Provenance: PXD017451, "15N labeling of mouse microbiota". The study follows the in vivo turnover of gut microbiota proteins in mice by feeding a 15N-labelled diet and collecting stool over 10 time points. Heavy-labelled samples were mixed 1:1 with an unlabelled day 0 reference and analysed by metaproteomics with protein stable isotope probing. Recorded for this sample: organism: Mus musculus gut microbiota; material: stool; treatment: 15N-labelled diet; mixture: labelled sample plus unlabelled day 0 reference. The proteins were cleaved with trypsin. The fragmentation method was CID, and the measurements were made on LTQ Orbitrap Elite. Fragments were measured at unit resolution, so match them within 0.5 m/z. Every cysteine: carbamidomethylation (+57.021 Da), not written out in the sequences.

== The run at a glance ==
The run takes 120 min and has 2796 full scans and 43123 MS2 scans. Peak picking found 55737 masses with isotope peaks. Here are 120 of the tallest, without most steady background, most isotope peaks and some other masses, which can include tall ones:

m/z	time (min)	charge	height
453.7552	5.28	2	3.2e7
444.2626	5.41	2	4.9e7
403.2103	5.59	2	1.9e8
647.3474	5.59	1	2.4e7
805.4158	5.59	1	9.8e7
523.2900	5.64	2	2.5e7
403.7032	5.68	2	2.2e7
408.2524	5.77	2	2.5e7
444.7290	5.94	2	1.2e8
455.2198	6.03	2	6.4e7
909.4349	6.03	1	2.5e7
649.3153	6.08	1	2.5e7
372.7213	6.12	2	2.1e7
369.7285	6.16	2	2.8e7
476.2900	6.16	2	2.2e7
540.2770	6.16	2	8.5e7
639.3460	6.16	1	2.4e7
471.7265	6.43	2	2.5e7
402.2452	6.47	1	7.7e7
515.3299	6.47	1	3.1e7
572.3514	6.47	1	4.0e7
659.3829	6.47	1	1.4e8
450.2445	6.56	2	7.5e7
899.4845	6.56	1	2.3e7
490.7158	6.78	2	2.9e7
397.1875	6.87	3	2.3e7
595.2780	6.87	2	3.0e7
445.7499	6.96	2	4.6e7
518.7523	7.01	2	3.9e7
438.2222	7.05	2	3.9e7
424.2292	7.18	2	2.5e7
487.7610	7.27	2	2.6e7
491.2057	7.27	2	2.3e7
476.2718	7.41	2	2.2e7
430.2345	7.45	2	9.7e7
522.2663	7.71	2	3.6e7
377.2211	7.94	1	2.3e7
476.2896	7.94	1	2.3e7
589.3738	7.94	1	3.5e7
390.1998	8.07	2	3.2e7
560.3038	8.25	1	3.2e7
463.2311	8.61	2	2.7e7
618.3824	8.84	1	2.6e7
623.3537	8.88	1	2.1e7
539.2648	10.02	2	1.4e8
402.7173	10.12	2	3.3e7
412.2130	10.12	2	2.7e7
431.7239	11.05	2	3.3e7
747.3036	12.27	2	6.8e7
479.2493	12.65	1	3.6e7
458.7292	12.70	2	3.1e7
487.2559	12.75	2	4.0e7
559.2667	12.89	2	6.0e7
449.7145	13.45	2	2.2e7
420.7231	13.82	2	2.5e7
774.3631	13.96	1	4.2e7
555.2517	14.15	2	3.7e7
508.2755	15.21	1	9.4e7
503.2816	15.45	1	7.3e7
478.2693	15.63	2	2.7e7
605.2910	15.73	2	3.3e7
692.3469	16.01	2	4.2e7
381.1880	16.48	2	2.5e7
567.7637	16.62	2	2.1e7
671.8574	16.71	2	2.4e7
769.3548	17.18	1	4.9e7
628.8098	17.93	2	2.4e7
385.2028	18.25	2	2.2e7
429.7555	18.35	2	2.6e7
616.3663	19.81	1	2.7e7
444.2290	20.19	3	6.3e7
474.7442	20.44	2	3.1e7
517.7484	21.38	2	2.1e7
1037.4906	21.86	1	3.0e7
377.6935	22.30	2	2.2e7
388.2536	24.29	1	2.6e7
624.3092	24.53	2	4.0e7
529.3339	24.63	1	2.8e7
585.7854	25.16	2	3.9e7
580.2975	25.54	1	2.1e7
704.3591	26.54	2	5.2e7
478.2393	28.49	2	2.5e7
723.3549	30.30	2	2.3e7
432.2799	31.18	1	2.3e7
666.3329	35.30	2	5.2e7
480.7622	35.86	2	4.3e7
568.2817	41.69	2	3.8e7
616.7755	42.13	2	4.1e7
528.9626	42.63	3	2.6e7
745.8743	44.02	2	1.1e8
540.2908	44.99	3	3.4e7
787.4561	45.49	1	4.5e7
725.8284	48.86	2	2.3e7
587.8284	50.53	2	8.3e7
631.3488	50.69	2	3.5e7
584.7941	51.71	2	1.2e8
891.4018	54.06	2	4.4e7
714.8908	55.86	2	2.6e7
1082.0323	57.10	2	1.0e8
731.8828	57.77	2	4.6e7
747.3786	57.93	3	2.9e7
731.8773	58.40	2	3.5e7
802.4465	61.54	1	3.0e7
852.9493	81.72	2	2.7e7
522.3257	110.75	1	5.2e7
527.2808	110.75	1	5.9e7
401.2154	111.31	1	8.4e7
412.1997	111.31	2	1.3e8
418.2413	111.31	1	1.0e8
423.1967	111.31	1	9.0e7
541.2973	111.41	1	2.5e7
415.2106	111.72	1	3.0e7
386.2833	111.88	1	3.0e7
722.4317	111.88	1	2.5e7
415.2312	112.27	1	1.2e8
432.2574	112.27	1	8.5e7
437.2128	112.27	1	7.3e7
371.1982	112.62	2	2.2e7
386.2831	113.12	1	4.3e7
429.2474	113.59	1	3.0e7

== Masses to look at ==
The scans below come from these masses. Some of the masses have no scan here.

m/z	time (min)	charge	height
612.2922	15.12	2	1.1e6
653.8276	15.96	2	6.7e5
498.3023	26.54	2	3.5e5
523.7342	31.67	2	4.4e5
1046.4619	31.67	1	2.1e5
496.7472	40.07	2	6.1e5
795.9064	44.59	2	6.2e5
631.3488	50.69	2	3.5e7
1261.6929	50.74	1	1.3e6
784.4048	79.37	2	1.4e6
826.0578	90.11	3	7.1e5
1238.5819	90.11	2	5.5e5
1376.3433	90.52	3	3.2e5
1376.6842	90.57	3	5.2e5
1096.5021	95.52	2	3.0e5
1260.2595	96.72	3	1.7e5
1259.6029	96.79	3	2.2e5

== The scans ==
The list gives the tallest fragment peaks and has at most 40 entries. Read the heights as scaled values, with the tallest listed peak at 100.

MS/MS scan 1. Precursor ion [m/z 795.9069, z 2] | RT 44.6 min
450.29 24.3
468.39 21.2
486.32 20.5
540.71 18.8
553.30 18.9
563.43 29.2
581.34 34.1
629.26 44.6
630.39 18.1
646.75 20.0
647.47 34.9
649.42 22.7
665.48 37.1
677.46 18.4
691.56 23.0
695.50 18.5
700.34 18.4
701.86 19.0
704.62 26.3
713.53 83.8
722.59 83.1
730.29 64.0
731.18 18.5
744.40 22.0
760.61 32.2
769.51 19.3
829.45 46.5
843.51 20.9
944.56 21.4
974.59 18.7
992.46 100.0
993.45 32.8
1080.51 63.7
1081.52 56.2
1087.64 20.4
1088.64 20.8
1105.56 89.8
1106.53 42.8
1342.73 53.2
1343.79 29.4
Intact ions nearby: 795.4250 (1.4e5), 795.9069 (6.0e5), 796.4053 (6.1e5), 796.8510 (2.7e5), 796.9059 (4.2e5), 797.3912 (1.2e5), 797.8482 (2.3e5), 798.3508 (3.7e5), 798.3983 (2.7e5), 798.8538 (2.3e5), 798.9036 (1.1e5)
Labelled peaks: 629.26 y5, 730.29 y6 +T, 829.45 y7 +V, 992.46 y8 +Y, 1105.56 y9 +I, 553.30 y9^2, 486.32 b5, 1342.73 b12, 722.59 b13^2 +T, 701.86 y12-H2O^2, 468.39 b5-H2O, 581.34 b6-H2O, 744.40 b7-H2O, 843.51 b8-H2O, 944.56 b9-H2O, 630.39 y5 M+1, 731.18 y6 M+1, 993.45 y8 M+1, 1106.53 y9 M+1, 1343.79 b12 M+1
Matches:
  LGTTIIYVTHDQTE	99%

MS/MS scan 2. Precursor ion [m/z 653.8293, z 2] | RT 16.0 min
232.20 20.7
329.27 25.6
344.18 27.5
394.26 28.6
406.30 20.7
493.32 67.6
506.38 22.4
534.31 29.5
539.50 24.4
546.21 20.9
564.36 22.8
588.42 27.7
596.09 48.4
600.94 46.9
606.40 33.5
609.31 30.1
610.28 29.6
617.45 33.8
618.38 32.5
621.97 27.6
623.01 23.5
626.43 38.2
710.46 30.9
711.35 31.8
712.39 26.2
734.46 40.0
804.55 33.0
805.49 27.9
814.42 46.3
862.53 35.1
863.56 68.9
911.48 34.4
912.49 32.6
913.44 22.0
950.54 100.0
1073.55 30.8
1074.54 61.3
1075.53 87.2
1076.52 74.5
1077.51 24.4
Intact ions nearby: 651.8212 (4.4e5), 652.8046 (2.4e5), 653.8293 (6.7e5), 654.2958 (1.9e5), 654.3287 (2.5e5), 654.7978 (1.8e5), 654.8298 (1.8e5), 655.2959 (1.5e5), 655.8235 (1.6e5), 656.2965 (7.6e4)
Labelled peaks: 406.30 y4, 493.32 y5 +S, 606.40 y6 +I, 734.46 y7 +Q, 863.56 y8 +E, 950.54 y9 +S, 814.42 b8, 1073.55 b11 +STA, 588.42 y6-H2O, 329.27 a4
Matches:
  AADVSEQISTASK	99%

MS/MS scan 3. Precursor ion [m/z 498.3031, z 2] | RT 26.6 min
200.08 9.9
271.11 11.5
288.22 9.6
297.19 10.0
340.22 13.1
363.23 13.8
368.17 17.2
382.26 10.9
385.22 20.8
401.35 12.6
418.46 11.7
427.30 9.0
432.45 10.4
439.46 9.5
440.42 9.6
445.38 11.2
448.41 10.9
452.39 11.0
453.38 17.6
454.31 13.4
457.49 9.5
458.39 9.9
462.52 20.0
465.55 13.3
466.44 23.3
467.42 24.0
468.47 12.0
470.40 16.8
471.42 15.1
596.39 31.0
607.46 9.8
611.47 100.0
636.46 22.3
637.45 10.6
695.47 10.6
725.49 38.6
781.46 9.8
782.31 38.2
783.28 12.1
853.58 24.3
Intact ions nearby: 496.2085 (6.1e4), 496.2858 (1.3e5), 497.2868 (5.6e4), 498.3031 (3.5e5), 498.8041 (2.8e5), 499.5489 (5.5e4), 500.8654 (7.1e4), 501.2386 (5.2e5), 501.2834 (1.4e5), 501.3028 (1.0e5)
Labelled peaks: 288.22 y2 +LR, 401.35 y3 +I, 611.47 y5 +PI, 725.49 y6 +N, 363.23 y6^2, 853.58 y8 +GA, 427.30 y8^2, 200.08 b3 +AAG, 271.11 b4 +A, 385.22 b5 +N, 368.17 b5-NH3
Matches:
  AAGANPIILR	99%

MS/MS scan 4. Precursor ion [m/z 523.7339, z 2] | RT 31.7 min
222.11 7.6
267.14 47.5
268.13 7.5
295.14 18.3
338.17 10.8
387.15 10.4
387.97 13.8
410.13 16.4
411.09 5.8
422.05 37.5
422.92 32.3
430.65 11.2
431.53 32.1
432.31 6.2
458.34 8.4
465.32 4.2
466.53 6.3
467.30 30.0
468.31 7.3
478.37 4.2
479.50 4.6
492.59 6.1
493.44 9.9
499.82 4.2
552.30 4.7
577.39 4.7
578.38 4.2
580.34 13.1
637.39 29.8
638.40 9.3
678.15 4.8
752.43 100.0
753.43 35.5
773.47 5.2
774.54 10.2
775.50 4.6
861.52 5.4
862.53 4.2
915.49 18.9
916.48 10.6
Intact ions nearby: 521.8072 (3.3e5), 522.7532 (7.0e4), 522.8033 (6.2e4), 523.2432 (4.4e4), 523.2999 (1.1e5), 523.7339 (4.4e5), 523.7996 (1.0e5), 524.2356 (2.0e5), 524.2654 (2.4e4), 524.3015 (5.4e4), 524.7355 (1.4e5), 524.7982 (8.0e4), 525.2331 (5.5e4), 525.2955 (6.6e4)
Labelled peaks: 338.17 y2 +YR, 467.30 y3 +E, 637.39 y5 +GI, 752.43 y6 +D, 295.14 b2 +M[+15.9949]F, 410.13 b3 +D, 267.14 a2, 552.30 a5, 580.34 y4 or b5, 411.09 b3 M+1, 468.31 y3 M+1, 638.40 y5 M+1, 753.43 y6 M+1
Matches:
  M[+15.9949]FDGIEYR	99%

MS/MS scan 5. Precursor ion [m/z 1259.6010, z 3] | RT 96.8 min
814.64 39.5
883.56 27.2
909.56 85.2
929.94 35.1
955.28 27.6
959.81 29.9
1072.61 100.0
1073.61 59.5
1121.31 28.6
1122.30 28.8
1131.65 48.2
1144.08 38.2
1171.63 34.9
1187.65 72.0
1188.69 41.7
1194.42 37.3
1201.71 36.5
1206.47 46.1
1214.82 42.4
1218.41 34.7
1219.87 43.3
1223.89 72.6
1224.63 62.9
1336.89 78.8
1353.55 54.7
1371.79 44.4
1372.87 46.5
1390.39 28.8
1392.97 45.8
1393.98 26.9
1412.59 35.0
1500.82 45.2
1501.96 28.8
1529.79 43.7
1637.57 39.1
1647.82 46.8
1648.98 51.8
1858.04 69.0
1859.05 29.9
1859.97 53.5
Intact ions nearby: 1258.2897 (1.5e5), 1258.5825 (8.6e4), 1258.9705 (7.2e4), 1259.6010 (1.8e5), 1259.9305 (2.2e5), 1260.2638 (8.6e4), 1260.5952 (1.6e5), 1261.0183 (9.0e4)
Labelled peaks: 909.56 y8, 1072.61 y9 +Y, 1187.65 y10 +D, 1371.79 y12 +IA, 1500.82 y13 +E, 1647.82 y14 +F, 1858.04 y16 +PI, 1194.42 y21^2, 1336.89 y24^2 +AVN[+0.9840], 1529.79 y27^2 +CII, 1353.55 b25^2, 1121.31 y20-H2O^2, 1073.61 y9 M+1, 1188.69 y10 M+1, 1372.87 y12 M+1, 1501.96 y13 M+1, 1648.98 y14 M+1, 1859.05 y16 M+1
Matches:
  AGMQDSECIIAVN[+0.9840]KNDTAPIFEIADYGICGDLFK	40%
  AGMQDSECIIAVNKNDTAPIFEIADYGICGDLFK picked at isotope +1	30%
  AGMQDSECIIAVNKN[+0.9840]DTAPIFEIADYGICGDLFK	15%

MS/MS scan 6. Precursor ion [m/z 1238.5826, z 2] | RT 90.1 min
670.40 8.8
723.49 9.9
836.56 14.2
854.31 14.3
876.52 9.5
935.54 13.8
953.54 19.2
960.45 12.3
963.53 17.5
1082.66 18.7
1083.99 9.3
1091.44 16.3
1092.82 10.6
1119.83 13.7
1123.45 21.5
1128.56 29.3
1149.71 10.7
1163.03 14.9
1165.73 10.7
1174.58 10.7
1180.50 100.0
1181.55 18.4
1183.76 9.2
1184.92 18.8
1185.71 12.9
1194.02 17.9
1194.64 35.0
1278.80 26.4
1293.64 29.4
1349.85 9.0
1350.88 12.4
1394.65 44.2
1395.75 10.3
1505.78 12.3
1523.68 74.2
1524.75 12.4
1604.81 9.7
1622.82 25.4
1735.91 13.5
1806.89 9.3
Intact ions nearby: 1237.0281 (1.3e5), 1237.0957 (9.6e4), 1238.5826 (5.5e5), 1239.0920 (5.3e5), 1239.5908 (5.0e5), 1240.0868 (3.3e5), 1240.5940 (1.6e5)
Labelled peaks: 876.52 y9, 963.53 y10 +S, 1123.45 y11 +C, 1180.50 y12 +G, 1293.64 y13 +I, 1394.65 y14 +T, 1523.68 y15 +E, 1622.82 y16 +V, 1735.91 y17 +L, 1806.89 y18 +A, 670.40 b6, 953.54 b9 +ALV, 1082.66 b10 +E, 1183.76 b11 +T, 1128.56 b22^2, 1604.81 y16-H2O, 723.49 b7-H2O, 836.56 b8-H2O, 935.54 b9-H2O, 1165.73 b11-H2O, 1278.80 b12-H2O, 1181.55 y12 M+1, 1395.75 y14 M+1, 1524.75 y15 M+1
Matches:
  EGIIQEALVETIGCSGMTHSAAMA	99%

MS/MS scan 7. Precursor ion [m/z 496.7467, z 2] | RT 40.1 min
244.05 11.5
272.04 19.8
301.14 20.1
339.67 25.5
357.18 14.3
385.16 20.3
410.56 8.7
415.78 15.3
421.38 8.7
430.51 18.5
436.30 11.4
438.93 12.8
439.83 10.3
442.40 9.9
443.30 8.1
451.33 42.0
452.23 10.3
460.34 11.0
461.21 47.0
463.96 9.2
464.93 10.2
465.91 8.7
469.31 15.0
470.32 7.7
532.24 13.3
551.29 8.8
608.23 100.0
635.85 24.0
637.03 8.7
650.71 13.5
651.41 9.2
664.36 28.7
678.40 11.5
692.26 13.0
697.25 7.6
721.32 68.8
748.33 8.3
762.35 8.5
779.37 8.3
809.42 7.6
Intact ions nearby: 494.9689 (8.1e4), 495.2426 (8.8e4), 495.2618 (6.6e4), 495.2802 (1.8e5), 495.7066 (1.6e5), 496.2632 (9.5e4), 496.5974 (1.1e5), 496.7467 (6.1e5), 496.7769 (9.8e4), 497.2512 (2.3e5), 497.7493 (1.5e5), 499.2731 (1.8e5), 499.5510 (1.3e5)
Labelled peaks: 301.14 y3 +PGK, 461.21 y4 +C, 608.23 y5 +F, 721.32 y6 +L, 272.04 b3 +N[+0.9840]GV, 385.16 b4 +L, 532.24 b5 +F, 692.26 b6 +C, 244.05 a3, 357.18 a4
Matches:
  N[+0.9840]GVLFCPGK	98%

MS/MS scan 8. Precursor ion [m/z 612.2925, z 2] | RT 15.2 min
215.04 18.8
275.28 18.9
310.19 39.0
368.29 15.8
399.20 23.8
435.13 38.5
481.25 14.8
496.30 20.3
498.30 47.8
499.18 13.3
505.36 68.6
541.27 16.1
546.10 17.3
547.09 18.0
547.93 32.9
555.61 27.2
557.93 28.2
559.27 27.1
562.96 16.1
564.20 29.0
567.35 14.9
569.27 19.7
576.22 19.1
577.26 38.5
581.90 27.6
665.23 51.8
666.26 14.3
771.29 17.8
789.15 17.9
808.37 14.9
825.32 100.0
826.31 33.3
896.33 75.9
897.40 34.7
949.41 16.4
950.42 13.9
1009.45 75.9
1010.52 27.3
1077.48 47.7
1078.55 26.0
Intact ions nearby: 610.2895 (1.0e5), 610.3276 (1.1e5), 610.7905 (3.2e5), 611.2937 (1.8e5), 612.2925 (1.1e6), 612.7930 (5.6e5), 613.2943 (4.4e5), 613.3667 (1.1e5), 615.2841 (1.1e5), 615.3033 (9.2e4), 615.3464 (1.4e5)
Labelled peaks: 275.28 y2 +KQ, 435.13 y3 +C, 564.20 y4 +E, 665.23 y5 +T, 825.32 y6 +C, 896.33 y7 +A, 1009.45 y8 +L, 505.36 y8^2, 215.04 b2 +IT, 399.20 b4 +LA, 559.27 b5 +C, 949.41 b8 +TEC, 1077.48 b9 +K, 808.37 y6-NH3, 496.30 y8-H2O^2, 310.19 b3-H2O, 541.27 b5-H2O, 771.29 b7-H2O, 666.26 y5 M+1, 826.31 y6 M+1, 897.40 y7 M+1, 1010.52 y8 M+1, 1078.55 b9 M+1
Matches:
  ITLACTECKQ	99%

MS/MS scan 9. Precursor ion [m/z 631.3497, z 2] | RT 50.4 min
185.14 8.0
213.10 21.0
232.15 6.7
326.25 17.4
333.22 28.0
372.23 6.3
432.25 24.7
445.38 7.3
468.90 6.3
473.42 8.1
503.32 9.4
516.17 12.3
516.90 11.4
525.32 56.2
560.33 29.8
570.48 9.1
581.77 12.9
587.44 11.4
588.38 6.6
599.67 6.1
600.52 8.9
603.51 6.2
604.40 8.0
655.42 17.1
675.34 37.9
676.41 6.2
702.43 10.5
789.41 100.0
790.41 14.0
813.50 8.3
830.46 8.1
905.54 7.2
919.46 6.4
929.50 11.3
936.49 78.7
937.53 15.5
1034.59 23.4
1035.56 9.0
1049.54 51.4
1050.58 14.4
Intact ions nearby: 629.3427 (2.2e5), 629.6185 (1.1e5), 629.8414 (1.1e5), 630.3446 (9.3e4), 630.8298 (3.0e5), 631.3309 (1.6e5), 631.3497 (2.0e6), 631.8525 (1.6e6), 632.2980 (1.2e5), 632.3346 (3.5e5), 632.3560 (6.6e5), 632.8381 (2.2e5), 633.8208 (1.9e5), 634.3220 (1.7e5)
Labelled peaks: 232.15 y2 +GR, 333.22 y3 +T, 432.25 y4 +V, 503.32 y5 +A, 560.33 y6 +G, 675.34 y7 +D, 789.41 y8 +N, 936.49 y9 +F, 468.90 y9^2, 1049.54 y10 +L, 525.32 y10^2, 581.77 y11^2 +L, 213.10 b2 +VL, 326.25 b3 +L, 473.42 b4 +F, 587.44 b5 +N, 702.43 b6 +D, 830.46 b8 +GA, 929.50 b9 +V, 919.46 y9-NH3, 570.48 b5-NH3, 813.50 b8-NH3, 185.14 a2, 445.38 a4, 676.41 y7 M+1, 790.41 y8 M+1, 937.53 y9 M+1, 1050.58 y10 M+1
Matches:
  VLLFNDGAVTGR	99%

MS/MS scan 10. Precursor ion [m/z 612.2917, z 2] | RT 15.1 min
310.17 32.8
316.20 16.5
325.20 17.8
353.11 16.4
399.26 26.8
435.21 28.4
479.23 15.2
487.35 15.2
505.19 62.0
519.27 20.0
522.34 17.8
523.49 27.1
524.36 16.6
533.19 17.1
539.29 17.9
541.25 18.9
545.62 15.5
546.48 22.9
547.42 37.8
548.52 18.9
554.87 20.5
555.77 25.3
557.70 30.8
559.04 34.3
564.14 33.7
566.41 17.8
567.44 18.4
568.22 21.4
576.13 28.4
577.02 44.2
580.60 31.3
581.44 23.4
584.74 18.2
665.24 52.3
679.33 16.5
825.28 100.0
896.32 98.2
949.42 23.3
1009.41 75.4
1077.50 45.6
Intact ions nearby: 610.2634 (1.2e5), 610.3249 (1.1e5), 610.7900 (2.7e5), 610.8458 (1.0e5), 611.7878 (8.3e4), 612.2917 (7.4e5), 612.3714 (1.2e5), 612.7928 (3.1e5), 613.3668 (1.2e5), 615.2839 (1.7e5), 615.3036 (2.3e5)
The same precursor as scan 8 and at about the same time. The peaks in common include scan 8's b9, y3, y4, y5, y6, y7, y8 and y8^2.
Labelled peaks: 435.21 y3 +CKQ, 564.14 y4 +E, 665.24 y5 +T, 825.28 y6 +C, 896.32 y7 +A, 1009.41 y8 +L, 505.19 y8^2, 555.77 y9^2 +T, 399.26 b4, 949.42 b8, 1077.50 b9 +K, 539.29 b9^2, 310.17 b3-H2O, 541.25 b5-H2O
Matches:
  ITLACTECKQ	99%

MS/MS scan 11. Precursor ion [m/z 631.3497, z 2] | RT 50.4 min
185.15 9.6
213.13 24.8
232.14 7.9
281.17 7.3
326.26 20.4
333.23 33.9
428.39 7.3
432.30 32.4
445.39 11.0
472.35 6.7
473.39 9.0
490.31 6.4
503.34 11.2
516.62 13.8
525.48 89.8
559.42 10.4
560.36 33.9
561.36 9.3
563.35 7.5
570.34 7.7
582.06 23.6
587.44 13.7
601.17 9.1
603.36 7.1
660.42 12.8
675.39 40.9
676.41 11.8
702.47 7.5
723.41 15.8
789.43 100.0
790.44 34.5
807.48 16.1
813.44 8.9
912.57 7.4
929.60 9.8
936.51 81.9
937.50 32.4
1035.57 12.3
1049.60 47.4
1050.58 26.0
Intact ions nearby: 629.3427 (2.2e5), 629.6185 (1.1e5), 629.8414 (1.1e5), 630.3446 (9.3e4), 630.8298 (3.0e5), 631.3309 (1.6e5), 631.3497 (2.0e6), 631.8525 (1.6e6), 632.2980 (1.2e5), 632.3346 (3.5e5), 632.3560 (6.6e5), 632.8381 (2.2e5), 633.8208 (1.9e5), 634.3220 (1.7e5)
Same precursor as scan 9 and at about the same time. Recurring here: that scan's y5, y6, y7, y8, y9, y10, y10^2 and y11^2.
Labelled peaks: 232.14 y2 +GR, 333.23 y3 +T, 432.30 y4 +V, 503.34 y5 +A, 560.36 y6 +G, 675.39 y7 +D, 789.43 y8 +N, 936.51 y9 +F, 1049.60 y10 +L, 525.48 y10^2, 582.06 y11^2 +L, 213.13 b2 +VL, 326.26 b3 +L, 473.39 b4 +F, 587.44 b5 +N, 702.47 b6 +D, 929.60 b9 +GAV, 570.34 b5-NH3, 813.44 b8-NH3, 912.57 b9-NH3, 185.15 a2, 445.39 a4, 559.42 a5, 561.36 y6 M+1, 676.41 y7 M+1, 790.44 y8 M+1, 937.50 y9 M+1, 1050.58 y10 M+1
Matches:
  VLLFNDGAVTGR	99%

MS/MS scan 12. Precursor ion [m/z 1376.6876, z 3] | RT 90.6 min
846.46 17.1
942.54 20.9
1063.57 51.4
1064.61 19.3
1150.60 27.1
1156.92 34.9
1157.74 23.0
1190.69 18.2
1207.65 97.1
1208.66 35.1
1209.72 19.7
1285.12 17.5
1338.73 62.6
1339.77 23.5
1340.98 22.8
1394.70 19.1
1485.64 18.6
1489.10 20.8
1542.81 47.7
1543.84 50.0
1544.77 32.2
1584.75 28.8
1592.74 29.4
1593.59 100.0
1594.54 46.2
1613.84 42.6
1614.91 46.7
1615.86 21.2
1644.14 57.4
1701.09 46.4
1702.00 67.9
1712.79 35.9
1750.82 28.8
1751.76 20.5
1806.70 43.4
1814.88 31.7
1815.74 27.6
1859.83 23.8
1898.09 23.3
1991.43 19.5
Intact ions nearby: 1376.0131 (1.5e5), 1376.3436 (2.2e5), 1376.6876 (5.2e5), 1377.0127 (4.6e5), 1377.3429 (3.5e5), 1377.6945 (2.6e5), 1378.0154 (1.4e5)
Labelled peaks: 1063.57 y9, 1150.60 y10 +S, 1207.65 y11 +G, 1338.73 y12 +M, 1485.64 y13 +F, 1542.81 y14 +G, 1613.84 y15 +A, 1712.79 y16 +V, 1859.83 y17 +F, 1156.92 y21^2, 1814.88 b16, 1394.70 b25^2, 1489.10 b27^2 +MG, 1190.69 y11-NH3, 1064.61 y9 M+1, 1208.66 y11 M+1, 1339.77 y12 M+1, 1614.91 y15 M+1, 1815.74 b16 M+1
Matches:
  DGVIQQVDTPQNLYDKPQNLFVAGFMGSPQMNFLDAK picked at isotope +2	70%
  DGVIQQVDTPQNLYDKPQN[+0.9840]LFVAGFMGSPQMNFLDAK picked at isotope +1	10%

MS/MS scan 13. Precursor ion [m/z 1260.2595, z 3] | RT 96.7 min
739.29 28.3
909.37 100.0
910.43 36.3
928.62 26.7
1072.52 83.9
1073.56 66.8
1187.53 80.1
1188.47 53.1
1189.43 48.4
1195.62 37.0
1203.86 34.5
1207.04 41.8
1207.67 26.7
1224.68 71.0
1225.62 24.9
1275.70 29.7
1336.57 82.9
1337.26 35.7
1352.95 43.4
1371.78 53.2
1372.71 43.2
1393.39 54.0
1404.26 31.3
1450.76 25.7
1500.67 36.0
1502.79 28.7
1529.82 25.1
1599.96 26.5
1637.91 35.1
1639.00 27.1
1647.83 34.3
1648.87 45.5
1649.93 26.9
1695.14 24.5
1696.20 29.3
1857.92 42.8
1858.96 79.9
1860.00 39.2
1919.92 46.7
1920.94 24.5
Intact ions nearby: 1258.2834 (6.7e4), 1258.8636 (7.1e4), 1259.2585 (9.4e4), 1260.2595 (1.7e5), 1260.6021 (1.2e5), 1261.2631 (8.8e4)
Labelled peaks: 739.29 y6, 909.37 y8 +GI, 1072.52 y9 +Y, 1187.53 y10 +D, 1371.78 y12 +IA, 1500.67 y13 +E, 1647.83 y14 +F, 1857.92 y16 +PI, 1336.57 y24^2, 1393.39 y25^2 +I, 1529.82 y27^2 +CI, 1637.91 y29^2 +SE, 1695.14 y30^2 +D, 1275.70 b12, 1919.92 b18, 1203.86 b22^2, 1352.95 b25^2 +IAD, 1599.96 b29^2, 910.43 y8 M+1, 1073.56 y9 M+1, 1188.47 y10 M+1, 1372.71 y12 M+1, 1920.94 b18 M+1
Matches:
  AGMQDSECIIAVNKN[+0.9840]DTAPIFEIADYGICGDLFK picked at isotope +2	50%
  AGMQDSECIIAVN[+0.9840]KNDTAPIFEIADYGICGDLFK picked at isotope +2	40%

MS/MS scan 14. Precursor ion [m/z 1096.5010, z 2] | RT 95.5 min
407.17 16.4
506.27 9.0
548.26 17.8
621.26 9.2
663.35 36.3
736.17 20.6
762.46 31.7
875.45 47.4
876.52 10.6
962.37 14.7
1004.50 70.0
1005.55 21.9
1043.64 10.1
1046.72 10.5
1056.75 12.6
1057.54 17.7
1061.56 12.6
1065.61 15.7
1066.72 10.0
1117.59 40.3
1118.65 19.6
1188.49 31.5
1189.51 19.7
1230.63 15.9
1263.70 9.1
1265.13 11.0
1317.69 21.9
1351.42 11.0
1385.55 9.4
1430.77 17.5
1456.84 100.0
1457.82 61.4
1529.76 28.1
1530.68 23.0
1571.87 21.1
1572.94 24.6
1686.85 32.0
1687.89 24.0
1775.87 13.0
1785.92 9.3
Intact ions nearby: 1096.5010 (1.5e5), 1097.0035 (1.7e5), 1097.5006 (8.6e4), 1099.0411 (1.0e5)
Labelled peaks: 548.26 y4, 663.35 y5 +D, 762.46 y6 +V, 875.45 y7 +L, 1004.50 y8 +E, 1117.59 y9 +L, 1230.63 y10 +L, 1456.84 y12 +PE, 1571.87 y13 +D, 1686.85 y14 +D, 1785.92 y15 +V, 407.17 b3 +CDM, 506.27 b4 +V, 621.26 b5 +D, 736.17 b6 +D, 962.37 b8 +PE, 1188.49 b10 +LL, 1317.69 b11 +E, 1430.77 b12 +L, 1529.76 b13 +V, 1775.87 b15 +DM, 1057.54 b9-H2O, 876.52 y7 M+1, 1005.55 y8 M+1, 1118.65 y9 M+1, 1189.51 b10 M+1, 1457.82 y12 M+1, 1530.68 b13 M+1, 1572.94 y13 M+1, 1687.89 y14 M+1
Matches:
  CDMVDDPELLELVDMEIR	99%

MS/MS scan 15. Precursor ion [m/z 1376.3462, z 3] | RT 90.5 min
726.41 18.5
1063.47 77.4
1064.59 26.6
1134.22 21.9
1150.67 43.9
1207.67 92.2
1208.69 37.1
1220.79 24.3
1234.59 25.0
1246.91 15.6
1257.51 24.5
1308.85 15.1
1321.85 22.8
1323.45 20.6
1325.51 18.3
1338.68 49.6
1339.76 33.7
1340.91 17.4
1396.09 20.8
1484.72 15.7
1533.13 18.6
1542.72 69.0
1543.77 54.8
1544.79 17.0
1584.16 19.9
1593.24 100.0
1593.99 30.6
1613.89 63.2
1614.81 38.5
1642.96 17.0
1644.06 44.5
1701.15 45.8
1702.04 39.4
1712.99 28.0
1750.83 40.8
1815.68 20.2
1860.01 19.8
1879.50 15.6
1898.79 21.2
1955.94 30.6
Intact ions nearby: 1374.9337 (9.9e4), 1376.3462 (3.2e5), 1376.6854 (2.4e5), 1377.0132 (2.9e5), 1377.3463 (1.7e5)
Labelled peaks: 1063.47 y9, 1150.67 y10 +S, 1207.67 y11 +G, 1338.68 y12 +M, 1542.72 y14 +GF, 1613.89 y15 +A, 1712.99 y16 +V, 1860.01 y17 +F, 1220.79 y22^2, 1134.22 b20^2, 1257.51 b22^2 +FV, 1064.59 y9 M+1, 1208.69 y11 M+1, 1339.76 y12 M+1, 1543.77 y14 M+1, 1614.81 y15 M+1
Matches:
  DGVIQQVDTPQNLYDKPQNLFVAGFMGSPQMNFLDAK picked at isotope +1	75%

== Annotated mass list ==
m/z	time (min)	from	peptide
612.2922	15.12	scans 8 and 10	ITLACTECKQ
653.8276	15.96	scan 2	AADVSEQISTASK
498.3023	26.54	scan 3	AAGANPIILR
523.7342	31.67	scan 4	M[+15.9949]FDGIEYR
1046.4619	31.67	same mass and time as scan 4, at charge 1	M[+15.9949]FDGIEYR
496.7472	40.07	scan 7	N[+0.9840]GVLFCPGK
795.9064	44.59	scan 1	LGTTIIYVTHDQTE
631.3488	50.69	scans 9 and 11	VLLFNDGAVTGR
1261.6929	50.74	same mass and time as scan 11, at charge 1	VLLFNDGAVTGR
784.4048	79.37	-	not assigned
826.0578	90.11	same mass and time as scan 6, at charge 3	EGIIQEALVETIGCSGMTHSAAMA
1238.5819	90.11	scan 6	EGIIQEALVETIGCSGMTHSAAMA
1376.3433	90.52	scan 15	DGVIQQVDTPQNLYDKPQNLFVAGFMGSPQMNFLDAK picked at isotope +1 (uncertain)
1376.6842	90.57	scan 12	DGVIQQVDTPQNLYDKPQNLFVAGFMGSPQMNFLDAK picked at isotope +2 (uncertain)
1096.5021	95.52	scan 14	CDMVDDPELLELVDMEIR
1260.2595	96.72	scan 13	AGMQDSECIIAVNKN[+0.9840]DTAPIFEIADYGICGDLFK picked at isotope +2 (uncertain)
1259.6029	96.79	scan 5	AGMQDSECIIAVN[+0.9840]KNDTAPIFEIADYGICGDLFK (uncertain)